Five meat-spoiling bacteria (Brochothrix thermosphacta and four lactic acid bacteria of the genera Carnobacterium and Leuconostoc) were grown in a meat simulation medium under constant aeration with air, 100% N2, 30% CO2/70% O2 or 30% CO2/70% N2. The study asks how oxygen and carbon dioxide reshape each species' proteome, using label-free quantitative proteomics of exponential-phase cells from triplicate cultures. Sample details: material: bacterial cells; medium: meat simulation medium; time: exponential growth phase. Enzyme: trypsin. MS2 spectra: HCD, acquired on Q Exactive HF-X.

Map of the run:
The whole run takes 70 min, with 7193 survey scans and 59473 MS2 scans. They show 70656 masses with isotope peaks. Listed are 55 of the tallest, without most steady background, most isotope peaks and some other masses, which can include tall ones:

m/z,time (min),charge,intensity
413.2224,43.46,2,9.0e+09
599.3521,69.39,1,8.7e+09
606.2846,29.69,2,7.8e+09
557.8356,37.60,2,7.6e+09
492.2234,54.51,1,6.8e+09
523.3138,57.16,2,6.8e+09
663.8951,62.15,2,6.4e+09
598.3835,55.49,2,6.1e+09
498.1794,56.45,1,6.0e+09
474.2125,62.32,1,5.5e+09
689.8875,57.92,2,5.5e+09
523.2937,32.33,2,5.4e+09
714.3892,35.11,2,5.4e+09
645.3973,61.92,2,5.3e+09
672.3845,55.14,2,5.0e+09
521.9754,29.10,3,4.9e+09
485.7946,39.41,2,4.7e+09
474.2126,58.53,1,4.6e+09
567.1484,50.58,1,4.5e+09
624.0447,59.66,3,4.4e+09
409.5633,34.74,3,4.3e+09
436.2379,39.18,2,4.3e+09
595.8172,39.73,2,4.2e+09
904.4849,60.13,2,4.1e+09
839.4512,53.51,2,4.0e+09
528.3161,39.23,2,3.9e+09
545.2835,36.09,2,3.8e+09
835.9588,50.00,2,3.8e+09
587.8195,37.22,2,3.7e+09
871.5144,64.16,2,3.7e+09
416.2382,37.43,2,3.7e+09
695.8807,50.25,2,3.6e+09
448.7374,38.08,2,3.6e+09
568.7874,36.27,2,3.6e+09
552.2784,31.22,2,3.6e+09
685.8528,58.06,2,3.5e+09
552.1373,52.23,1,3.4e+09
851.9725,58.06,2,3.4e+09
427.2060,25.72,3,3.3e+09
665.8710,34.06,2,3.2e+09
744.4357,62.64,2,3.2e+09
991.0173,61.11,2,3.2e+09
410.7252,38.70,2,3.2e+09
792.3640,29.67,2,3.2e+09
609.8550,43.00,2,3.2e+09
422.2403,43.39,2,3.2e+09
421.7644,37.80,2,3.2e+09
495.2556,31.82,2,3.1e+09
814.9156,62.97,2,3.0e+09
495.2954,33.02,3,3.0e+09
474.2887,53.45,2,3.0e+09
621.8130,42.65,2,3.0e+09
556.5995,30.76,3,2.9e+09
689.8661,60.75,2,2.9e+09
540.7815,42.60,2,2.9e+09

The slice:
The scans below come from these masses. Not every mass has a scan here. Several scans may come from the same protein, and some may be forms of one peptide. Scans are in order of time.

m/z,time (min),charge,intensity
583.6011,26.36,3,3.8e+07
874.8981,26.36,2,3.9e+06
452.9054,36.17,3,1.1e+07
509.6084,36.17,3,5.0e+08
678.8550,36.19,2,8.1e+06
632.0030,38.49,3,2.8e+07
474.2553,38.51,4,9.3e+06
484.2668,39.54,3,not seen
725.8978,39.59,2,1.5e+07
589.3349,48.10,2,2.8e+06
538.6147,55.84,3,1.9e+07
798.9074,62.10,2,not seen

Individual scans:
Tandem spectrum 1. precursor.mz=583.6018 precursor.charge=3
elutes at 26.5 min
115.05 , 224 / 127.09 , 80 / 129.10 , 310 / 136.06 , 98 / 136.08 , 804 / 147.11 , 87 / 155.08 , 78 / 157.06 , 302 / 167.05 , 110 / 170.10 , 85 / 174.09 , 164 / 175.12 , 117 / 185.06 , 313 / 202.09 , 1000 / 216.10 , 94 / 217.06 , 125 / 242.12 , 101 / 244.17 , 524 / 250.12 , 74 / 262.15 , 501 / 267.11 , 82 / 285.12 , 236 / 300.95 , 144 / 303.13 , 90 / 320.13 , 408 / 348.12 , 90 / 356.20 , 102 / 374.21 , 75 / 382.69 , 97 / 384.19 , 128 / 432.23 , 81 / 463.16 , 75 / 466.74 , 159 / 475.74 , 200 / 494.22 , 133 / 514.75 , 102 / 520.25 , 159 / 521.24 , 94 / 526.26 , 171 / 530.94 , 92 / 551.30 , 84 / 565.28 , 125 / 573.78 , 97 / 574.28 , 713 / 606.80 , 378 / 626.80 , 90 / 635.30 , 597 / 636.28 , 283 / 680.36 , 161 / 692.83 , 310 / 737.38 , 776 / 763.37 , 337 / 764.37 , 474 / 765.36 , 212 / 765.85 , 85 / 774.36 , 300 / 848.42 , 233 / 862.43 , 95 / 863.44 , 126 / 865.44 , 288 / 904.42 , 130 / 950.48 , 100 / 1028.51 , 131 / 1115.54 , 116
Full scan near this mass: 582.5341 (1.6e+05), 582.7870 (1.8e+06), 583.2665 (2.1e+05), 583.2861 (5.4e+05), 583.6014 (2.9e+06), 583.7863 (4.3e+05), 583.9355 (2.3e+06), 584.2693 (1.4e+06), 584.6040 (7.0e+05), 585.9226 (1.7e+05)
Possible peptides: {"SNYDGPSYQGGQNHPK": 0.99}
Source protein: DNA translocase stage III sporulation protein (CKN69_08355, A0A7Z8CYU1)
Identified fragments:
115.05 internal GG
127.09 internal GP-28
129.10 y1-18
136.08 imm(Y)
147.11 y1
155.08 internal GP
174.09 a2
185.06 b2-17
202.09 b2
242.12 internal GPS
244.17 y2
348.12 b3-17
463.16 b4-17
514.75 y9(2+)
606.80 y11(2+)
626.80 y12-17(2+)
680.36 y6
692.83 y13(2+)
737.38 y7
765.85 y14-17(2+)
774.36 y14(2+)
848.42 y8-17
865.44 y8
1028.51 y9
1115.54 y10

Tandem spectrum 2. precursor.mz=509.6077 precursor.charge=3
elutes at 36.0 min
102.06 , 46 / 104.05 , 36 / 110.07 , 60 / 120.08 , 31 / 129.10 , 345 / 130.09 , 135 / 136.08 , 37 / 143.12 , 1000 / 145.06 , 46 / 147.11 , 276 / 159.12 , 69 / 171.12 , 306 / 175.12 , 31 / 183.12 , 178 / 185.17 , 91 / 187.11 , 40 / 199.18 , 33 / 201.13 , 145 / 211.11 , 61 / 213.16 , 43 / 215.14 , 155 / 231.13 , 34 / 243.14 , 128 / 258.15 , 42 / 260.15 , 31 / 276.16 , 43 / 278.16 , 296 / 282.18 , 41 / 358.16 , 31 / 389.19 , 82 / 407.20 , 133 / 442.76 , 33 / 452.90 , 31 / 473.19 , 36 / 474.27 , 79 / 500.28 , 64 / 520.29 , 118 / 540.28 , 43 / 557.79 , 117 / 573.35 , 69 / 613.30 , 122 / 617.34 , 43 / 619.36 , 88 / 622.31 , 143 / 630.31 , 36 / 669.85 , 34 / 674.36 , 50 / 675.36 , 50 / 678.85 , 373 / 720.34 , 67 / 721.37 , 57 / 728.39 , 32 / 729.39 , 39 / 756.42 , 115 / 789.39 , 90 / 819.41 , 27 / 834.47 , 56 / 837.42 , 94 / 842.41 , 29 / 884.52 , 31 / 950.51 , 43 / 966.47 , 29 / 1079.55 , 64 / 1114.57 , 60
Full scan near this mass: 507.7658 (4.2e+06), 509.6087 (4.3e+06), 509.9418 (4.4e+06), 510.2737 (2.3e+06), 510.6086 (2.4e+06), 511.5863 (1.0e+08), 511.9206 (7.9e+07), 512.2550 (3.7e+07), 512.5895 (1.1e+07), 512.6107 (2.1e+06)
Possible peptides: {"AVLEDDKHVIEMK": 0.80, "GLLEDDKHVIEMK": 0.15}
Source protein: Large ribosomal subunit protein bL9 (rplI, A0A5F0N325), if the peptide is right
Identified fragments, assuming the first:
102.06 imm(E)
104.05 imm(M)
110.07 imm(H)
129.10 y1-18
130.09 y1-17
143.12 a2
147.11 y1
171.12 b2
185.17 internal VL-28
213.16 internal VL
215.14 internal LE-28
243.14 internal LE
260.15 y2-18
278.16 y2
358.16 internal LED
389.19 y3-18
407.20 y3
442.76 y7(2+)
452.90 y11(3+)
500.28 y8(2+)
520.29 y4
557.79 y9(2+)
613.30 y10-18(2+)
619.36 y5
622.31 y10(2+)
669.85 y11-18(2+)
678.85 y11(2+)
728.39 y12(2+)
756.42 y6
884.52 y7
1114.57 y9

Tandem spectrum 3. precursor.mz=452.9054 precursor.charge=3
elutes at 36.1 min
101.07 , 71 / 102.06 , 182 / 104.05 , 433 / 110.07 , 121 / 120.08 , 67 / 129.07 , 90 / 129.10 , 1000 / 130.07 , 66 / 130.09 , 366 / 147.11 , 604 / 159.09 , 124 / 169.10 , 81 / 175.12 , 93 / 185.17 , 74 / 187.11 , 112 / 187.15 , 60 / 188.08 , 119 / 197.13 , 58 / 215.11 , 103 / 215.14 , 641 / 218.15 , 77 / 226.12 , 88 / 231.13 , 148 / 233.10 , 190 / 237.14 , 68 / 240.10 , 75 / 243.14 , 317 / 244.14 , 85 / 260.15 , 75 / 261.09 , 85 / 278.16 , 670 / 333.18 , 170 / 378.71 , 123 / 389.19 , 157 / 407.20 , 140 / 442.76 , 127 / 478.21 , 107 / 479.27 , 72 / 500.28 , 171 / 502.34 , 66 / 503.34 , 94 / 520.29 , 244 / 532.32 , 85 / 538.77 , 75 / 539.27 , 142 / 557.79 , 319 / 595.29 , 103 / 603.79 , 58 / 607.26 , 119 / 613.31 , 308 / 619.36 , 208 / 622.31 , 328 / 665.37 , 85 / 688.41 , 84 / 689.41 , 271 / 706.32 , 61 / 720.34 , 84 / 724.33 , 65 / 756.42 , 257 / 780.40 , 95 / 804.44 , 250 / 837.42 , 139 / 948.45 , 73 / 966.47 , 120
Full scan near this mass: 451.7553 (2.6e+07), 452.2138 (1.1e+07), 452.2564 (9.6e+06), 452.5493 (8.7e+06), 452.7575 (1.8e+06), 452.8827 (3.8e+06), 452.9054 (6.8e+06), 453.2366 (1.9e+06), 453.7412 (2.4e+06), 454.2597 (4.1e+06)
Possible peptides: {"LEDDKHVIEMK": 0.99}
Source protein: Large ribosomal subunit protein bL9 (rplI, A0A5F0N325)
Identified fragments:
102.06 imm(E)
104.05 imm(M)
110.07 imm(H)
129.10 y1-18
130.09 y1-17
147.11 y1
215.14 a2
233.10 internal EM-28
237.14 internal HV
243.14 b2
260.15 y2-18
261.09 internal EM
278.16 y2
378.71 y6(2+)
389.19 y3-18
407.20 y3
442.76 y7(2+)
479.27 internal HVIE
500.28 y8(2+)
520.29 y4
557.79 y9(2+)
613.31 y10-18(2+)
619.36 y5
622.31 y10(2+)
720.34 b6-18
756.42 y6
837.42 b7

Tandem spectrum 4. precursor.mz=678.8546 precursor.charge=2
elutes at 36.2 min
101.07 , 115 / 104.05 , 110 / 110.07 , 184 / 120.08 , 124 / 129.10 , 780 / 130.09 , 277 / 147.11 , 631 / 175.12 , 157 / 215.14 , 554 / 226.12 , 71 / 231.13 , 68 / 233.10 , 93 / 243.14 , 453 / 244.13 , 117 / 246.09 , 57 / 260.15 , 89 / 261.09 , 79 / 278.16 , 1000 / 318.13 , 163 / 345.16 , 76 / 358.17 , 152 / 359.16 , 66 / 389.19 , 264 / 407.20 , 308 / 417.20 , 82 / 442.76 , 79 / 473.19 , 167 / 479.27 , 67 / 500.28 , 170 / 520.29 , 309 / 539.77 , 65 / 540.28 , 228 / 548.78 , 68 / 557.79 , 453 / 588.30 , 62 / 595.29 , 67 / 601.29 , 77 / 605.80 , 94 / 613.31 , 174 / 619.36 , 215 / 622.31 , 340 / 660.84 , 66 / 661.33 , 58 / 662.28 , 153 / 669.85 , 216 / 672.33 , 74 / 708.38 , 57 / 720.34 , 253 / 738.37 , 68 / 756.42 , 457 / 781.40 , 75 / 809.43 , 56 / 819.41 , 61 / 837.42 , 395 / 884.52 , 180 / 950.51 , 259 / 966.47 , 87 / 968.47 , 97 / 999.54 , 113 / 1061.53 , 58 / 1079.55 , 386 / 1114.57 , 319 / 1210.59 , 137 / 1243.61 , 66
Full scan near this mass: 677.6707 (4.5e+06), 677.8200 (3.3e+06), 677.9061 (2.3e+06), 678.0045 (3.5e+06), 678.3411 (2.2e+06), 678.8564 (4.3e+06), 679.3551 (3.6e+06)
Same neutral mass as scan 3, at another charge and at about the same time. Shared peaks include scan 3's y3, y4, y5, y6, y7(2+), y8(2+), y9(2+) and y10(2+).
Possible peptides: {"LEDDKHVIEMK": 0.99}
Source protein: Large ribosomal subunit protein bL9 (rplI, A0A5F0N325)
Identified fragments:
104.05 imm(M)
110.07 imm(H)
129.10 y1-18
130.09 y1-17
147.11 y1
215.14 a2
233.10 internal EM-28
243.14 b2
244.13 internal DK
260.15 y2-18
261.09 internal EM
278.16 y2
358.17 b3
359.16 internal DDK
389.19 y3-18
407.20 y3
442.76 y7(2+)
473.19 b4
479.27 internal HVIE
500.28 y8(2+)
520.29 y4
540.28 b9(2+)
548.78 y9-18(2+)
557.79 y9(2+)
601.29 b5
605.80 b10(2+)
613.31 y10-18(2+)
619.36 y5
622.31 y10(2+)
669.85 prec-18(2+)
720.34 b6-18
756.42 y6
809.43 a7
819.41 b7-18
837.42 b7
884.52 y7
950.51 b8
999.54 y8
1061.53 b9-18
1079.55 b9
1114.57 y9
1210.59 b10
1243.61 y10

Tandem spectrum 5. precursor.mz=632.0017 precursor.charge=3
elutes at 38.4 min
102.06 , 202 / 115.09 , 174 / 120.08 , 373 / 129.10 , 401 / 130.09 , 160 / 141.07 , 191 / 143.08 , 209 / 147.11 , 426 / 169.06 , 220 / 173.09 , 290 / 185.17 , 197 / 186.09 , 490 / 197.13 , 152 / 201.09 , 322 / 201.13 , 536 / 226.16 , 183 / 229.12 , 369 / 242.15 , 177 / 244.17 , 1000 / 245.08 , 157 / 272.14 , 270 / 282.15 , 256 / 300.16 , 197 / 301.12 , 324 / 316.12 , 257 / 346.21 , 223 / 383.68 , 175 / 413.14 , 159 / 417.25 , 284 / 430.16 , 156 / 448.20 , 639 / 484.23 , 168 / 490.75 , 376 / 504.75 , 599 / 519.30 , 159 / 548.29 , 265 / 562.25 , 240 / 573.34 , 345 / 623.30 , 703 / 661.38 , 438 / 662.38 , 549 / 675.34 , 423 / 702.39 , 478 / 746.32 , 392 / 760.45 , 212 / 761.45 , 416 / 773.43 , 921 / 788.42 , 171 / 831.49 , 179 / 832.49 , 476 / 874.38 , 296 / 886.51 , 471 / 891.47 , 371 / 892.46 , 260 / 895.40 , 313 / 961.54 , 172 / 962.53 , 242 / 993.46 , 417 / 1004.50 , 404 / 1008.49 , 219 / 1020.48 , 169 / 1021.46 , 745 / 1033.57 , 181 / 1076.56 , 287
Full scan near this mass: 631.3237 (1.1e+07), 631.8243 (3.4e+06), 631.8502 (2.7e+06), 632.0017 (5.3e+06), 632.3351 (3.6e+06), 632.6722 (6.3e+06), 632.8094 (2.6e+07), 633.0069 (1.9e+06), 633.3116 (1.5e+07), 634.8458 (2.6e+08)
Possible peptides: {"AEDKHNAEILAEANQLK": 0.99}
Source protein: Large ribosomal subunit protein bL9 (rplI, A0A5F0N325)
Identified fragments:
102.06 imm(E)
129.10 y1-18
130.09 y1-17
147.11 y1
173.09 a2
201.09 b2
316.12 b3
383.68 b7(2+)
448.20 b8(2+)
504.75 b9(2+)
573.34 y5
702.39 y6
773.43 y7
886.51 y8
895.40 b8
1008.49 b9
Likely interfering peptide: ANDEAVLMAAQK, charge 2, m/z 630.82; its peaks: b2 186.09, b3 301.12, y3 346.21, y4 417.25, b4 430.16, y5 548.29, y6 661.38, y7 760.45, y8 831.49

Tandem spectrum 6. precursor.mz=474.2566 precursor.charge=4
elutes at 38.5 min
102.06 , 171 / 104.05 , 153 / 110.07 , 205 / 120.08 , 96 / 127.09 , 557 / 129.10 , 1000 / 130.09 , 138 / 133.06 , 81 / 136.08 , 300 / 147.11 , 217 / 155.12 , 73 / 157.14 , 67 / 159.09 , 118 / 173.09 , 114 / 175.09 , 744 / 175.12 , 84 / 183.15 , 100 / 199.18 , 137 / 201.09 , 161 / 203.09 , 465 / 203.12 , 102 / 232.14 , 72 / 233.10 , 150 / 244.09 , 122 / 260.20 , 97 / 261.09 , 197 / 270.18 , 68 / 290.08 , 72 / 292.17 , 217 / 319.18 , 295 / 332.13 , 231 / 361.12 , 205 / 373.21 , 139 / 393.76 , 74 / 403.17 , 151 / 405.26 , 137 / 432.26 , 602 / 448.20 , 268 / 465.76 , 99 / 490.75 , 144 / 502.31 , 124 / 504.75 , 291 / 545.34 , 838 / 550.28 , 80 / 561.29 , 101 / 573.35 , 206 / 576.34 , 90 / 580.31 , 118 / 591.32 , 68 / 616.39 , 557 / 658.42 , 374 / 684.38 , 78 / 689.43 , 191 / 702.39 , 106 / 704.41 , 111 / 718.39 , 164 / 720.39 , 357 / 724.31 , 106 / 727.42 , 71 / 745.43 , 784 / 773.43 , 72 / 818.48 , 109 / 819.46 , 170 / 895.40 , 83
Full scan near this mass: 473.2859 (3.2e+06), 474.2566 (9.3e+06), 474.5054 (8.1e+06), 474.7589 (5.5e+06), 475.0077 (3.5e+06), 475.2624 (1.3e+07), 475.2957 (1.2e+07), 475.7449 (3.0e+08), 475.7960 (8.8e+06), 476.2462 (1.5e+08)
The same neutral mass as scan 5, in a different charge state and at about the same time. Shared peaks include that scan's b2, b8, b8(2+), b9(2+), y1, y5, y6 and y7.
Possible peptides: {"AEDKHNAEILAEANQLK": 0.90}
Source protein: Large ribosomal subunit protein bL9 (rplI, A0A5F0N325)
Identified fragments:
102.06 imm(E)
110.07 imm(H)
129.10 y1-18
130.09 y1-17
147.11 y1
173.09 a2
201.09 b2
260.20 y2
448.20 b8(2+)
502.31 y4
504.75 b9(2+)
561.29 b10(2+)
573.35 y5
684.38 y6-18
702.39 y6
773.43 y7
895.40 b8

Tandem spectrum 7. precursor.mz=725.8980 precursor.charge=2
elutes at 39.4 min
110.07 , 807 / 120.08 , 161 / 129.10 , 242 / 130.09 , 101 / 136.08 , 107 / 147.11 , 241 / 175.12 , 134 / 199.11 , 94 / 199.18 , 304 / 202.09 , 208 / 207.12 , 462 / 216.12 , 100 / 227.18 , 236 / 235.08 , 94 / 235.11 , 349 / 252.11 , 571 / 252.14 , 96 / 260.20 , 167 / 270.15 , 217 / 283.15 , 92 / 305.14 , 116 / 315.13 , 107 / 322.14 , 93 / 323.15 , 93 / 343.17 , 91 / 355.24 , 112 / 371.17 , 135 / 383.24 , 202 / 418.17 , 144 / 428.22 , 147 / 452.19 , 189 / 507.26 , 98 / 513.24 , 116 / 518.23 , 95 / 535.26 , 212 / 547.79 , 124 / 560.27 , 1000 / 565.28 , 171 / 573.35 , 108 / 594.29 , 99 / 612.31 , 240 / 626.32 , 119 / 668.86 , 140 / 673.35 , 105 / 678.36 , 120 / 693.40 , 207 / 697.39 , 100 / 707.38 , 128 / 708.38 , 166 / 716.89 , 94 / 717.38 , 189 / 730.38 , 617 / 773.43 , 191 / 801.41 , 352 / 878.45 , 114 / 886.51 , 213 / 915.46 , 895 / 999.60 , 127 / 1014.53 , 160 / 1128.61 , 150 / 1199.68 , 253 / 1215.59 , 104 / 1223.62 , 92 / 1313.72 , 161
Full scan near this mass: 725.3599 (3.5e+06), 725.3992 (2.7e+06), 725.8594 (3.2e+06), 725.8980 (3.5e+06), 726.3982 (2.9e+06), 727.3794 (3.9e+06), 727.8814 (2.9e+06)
Compared with scan 5, this peptide measures about 443.20 Da lighter. Shared peaks include that scan's y1, y5, y7 and y8. Moved by the same mass: scan 5's b8 to 452.19 (b4 here), b9 to 565.28 (b5 here).
Possible peptides: {"HNAEILAEANQLK": 0.99}
Source protein: Large ribosomal subunit protein bL9 (rplI, A0A5F0N325)
Identified fragments:
110.07 imm(H)
129.10 y1-18
130.09 y1-17
147.11 y1
235.08 b2-17
252.11 b2
260.20 y2
305.14 b3-18
315.13 internal NAE
323.15 b3
428.22 internal NAEI
452.19 b4
565.28 b5
573.35 y5
678.36 b6
716.89 prec-18(2+)
717.38 prec-17(2+)
773.43 y7
878.45 b8
886.51 y8
999.60 y9
1199.68 y11
1313.72 y12

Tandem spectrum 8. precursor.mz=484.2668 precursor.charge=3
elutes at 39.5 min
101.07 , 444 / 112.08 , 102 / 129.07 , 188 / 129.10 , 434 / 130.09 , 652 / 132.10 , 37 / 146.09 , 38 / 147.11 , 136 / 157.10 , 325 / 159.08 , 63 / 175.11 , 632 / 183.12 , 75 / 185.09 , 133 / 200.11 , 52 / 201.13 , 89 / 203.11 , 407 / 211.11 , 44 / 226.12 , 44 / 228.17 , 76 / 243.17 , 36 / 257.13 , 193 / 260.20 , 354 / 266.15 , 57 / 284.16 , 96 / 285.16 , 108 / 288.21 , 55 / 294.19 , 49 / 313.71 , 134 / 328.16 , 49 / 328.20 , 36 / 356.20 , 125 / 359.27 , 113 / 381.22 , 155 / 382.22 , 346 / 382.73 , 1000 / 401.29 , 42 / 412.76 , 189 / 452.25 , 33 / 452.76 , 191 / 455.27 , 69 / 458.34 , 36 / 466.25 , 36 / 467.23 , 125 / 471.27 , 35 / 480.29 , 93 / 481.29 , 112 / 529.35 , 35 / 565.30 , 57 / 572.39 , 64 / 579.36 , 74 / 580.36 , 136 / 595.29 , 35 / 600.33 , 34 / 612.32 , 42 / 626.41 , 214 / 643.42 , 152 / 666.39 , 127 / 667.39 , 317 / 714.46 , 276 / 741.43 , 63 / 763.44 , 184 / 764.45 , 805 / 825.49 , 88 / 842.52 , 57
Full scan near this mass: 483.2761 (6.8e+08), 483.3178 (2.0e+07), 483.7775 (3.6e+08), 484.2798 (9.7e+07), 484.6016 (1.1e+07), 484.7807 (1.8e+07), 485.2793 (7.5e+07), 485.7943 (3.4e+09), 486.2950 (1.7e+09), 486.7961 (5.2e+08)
Possible peptides: {"HNAEILAEANQLK": 0.45}
Source protein: Large ribosomal subunit protein bL9 (rplI, A0A5F0N325), if the peptide is right
Identified fragments:
130.09 y1-17
147.11 y1
243.17 y2-17
260.20 y2
600.33 y11(2+)

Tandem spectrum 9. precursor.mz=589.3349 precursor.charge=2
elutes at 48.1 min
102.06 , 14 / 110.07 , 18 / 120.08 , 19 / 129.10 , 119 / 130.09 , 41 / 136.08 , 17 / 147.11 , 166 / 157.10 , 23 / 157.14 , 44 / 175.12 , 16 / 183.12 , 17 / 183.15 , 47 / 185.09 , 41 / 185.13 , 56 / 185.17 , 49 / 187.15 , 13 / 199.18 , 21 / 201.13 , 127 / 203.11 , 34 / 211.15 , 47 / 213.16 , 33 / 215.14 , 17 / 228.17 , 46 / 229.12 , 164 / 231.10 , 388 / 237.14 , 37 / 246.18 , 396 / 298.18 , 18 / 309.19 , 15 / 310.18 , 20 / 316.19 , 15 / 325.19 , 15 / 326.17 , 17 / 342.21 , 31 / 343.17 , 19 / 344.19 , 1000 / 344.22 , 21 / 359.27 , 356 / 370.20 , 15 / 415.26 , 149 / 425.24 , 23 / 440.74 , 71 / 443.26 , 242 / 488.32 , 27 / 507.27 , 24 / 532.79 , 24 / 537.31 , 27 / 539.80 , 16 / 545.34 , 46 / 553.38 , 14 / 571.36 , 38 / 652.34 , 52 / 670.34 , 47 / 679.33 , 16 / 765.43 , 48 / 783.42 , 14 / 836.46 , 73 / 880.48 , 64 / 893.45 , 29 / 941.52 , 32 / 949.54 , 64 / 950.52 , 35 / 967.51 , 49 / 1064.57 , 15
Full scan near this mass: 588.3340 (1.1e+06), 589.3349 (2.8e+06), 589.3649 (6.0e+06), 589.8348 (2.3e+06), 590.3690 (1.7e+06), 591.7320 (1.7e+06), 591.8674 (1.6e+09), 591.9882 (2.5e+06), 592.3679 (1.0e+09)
Possible peptides: {"IPSPIYGFQR": 0.90}
Source protein: DNA translocase stage III sporulation protein (CKN69_08355, A0A7Z8CYU1)
Identified fragments:
120.08 imm(F)
136.08 imm(Y)
175.12 y1
183.15 a2
211.15 b2
298.18 b3
440.74 y7(2+)
507.27 y4
532.79 y9(2+)
670.34 y5
783.42 y6
880.48 y7
967.51 y8
1064.57 y9

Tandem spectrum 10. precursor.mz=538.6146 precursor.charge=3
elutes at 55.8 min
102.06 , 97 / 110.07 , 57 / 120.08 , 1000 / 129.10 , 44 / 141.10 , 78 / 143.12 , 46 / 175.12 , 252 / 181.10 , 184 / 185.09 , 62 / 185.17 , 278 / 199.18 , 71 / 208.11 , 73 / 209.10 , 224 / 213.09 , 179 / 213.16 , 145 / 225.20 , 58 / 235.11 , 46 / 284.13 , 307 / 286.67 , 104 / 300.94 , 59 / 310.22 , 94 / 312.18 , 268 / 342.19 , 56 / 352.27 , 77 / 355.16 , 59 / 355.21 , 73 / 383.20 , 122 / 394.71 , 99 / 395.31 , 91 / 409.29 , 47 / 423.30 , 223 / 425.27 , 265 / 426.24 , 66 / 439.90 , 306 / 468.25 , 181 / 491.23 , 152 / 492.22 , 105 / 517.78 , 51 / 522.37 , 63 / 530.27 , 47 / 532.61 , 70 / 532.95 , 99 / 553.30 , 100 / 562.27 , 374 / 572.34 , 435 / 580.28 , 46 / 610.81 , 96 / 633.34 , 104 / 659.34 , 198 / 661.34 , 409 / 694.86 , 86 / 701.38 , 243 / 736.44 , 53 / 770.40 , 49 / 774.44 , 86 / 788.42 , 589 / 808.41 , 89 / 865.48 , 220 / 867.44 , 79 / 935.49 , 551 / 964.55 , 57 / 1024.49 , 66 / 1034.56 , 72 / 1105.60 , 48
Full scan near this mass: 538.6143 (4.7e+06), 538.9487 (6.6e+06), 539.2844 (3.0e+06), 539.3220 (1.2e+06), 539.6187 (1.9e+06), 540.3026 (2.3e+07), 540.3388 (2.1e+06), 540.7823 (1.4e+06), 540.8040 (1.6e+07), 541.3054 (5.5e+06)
Possible peptides: {"QPAPDAVFSEFLHR": 0.99}
Source protein: DNA translocase stage III sporulation protein (CKN69_08355, A0A7Z8CYU1)
Identified fragments:
102.06 imm(E)
110.07 imm(H)
120.08 imm(F)
175.12 y1
185.09 internal PD-28
208.11 b2-18
209.10 b2-17
213.09 internal PD
235.11 internal FS
284.13 internal APD
286.67 y4(2+)
312.18 y2
342.19 y5-18(2+)
383.20 internal PDAV
394.71 y6(2+)
425.27 y3
439.90 y11(3+)
468.25 y7(2+)
491.23 b5-18
492.22 b5-17
517.78 y8(2+)
530.27 internal PDAVF
532.61 prec-18(3+)
532.95 prec-18(3+) iso1
553.30 y9(2+)
562.27 b6-18
572.34 y4
580.28 b6
610.81 y10(2+)
659.34 y11(2+)
661.34 b7-18
694.86 y12(2+)
701.38 y5
770.40 y6-18
788.42 y6
808.41 b8-18
935.49 y7
1024.49 b10-18
1034.56 y8
1105.60 y9

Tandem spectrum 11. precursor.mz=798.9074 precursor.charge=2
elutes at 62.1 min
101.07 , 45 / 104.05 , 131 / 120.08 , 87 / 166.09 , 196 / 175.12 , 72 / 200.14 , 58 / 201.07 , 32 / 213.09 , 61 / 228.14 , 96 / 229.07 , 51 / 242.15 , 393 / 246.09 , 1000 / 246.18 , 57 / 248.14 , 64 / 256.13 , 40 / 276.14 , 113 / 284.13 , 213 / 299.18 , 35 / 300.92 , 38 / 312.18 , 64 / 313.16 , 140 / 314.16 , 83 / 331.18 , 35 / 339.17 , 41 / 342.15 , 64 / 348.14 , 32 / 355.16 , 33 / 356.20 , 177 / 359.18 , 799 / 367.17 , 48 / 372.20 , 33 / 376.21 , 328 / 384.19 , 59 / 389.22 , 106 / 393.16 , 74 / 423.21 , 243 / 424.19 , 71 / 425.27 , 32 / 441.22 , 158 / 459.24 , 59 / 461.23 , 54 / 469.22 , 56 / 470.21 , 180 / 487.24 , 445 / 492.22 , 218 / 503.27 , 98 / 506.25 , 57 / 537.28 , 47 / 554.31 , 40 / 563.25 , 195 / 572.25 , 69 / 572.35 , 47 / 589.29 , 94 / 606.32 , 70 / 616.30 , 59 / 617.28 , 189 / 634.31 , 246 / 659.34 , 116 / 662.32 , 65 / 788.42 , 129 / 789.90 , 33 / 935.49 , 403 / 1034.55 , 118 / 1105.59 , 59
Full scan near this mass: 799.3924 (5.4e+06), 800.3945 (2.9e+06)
Against scan 10, the neutral mass is about 17.02 Da lighter. Recurring here: scan 10's y1, y2, y3, y6, y7, y8, y9 and y11(2+). Shifted by that mass: that scan's b6 to 563.25.
Possible peptides: {"[-17.0265]-QPAPDAVFSEFLHR": 0.99}
Source protein: DNA translocase stage III sporulation protein (CKN69_08355, A0A7Z8CYU1)
Identified fragments:
101.07 imm(Q)
120.08 imm(F)
175.12 y1
312.18 y2
359.18 b4-18
425.27 y3
459.24 y7-18(2+)
492.22 b5
563.25 b6
659.34 y11(2+)
662.32 b7
788.42 y6
789.90 prec-18(2+)
935.49 y7
1034.55 y8
1105.59 y9

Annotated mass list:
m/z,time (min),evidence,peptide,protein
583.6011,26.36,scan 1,SNYDGPSYQGGQNHPK,DNA translocase stage III sporulation protein (A0A7Z8CYU1)
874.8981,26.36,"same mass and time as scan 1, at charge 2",SNYDGPSYQGGQNHPK,DNA translocase stage III sporulation protein (A0A7Z8CYU1)
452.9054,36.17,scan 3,LEDDKHVIEMK,rplI
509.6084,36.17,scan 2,AVLEDDKHVIEMK (uncertain),"rplI, if the peptide is right"
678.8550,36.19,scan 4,LEDDKHVIEMK,rplI
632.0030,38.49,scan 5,AEDKHNAEILAEANQLK,rplI
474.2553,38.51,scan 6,AEDKHNAEILAEANQLK,rplI
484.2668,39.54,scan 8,HNAEILAEANQLK (only a guess),"rplI, if the peptide is right"
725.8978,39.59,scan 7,HNAEILAEANQLK,rplI
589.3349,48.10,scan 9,IPSPIYGFQR,DNA translocase stage III sporulation protein (A0A7Z8CYU1)
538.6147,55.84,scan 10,QPAPDAVFSEFLHR,DNA translocase stage III sporulation protein (A0A7Z8CYU1)
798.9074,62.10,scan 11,[-17.0265]-QPAPDAVFSEFLHR,DNA translocase stage III sporulation protein (A0A7Z8CYU1)

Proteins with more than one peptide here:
- Scans 1, 9, 10 and 11: 3 peptides of DNA translocase stage III sporulation protein (CKN69_08355, A0A7Z8CYU1). These scans cover residues 2-17, 58-71 and 133-142 of its 903 residues.
- Scans 3, 4, 5, 6 and 7: 3 peptides of Large ribosomal subunit protein bL9 (rplI, A0A5F0N325). These scans cover residues 53-69 and 72-82 of its 151 residues. Scans 2 and 8 may belong here too.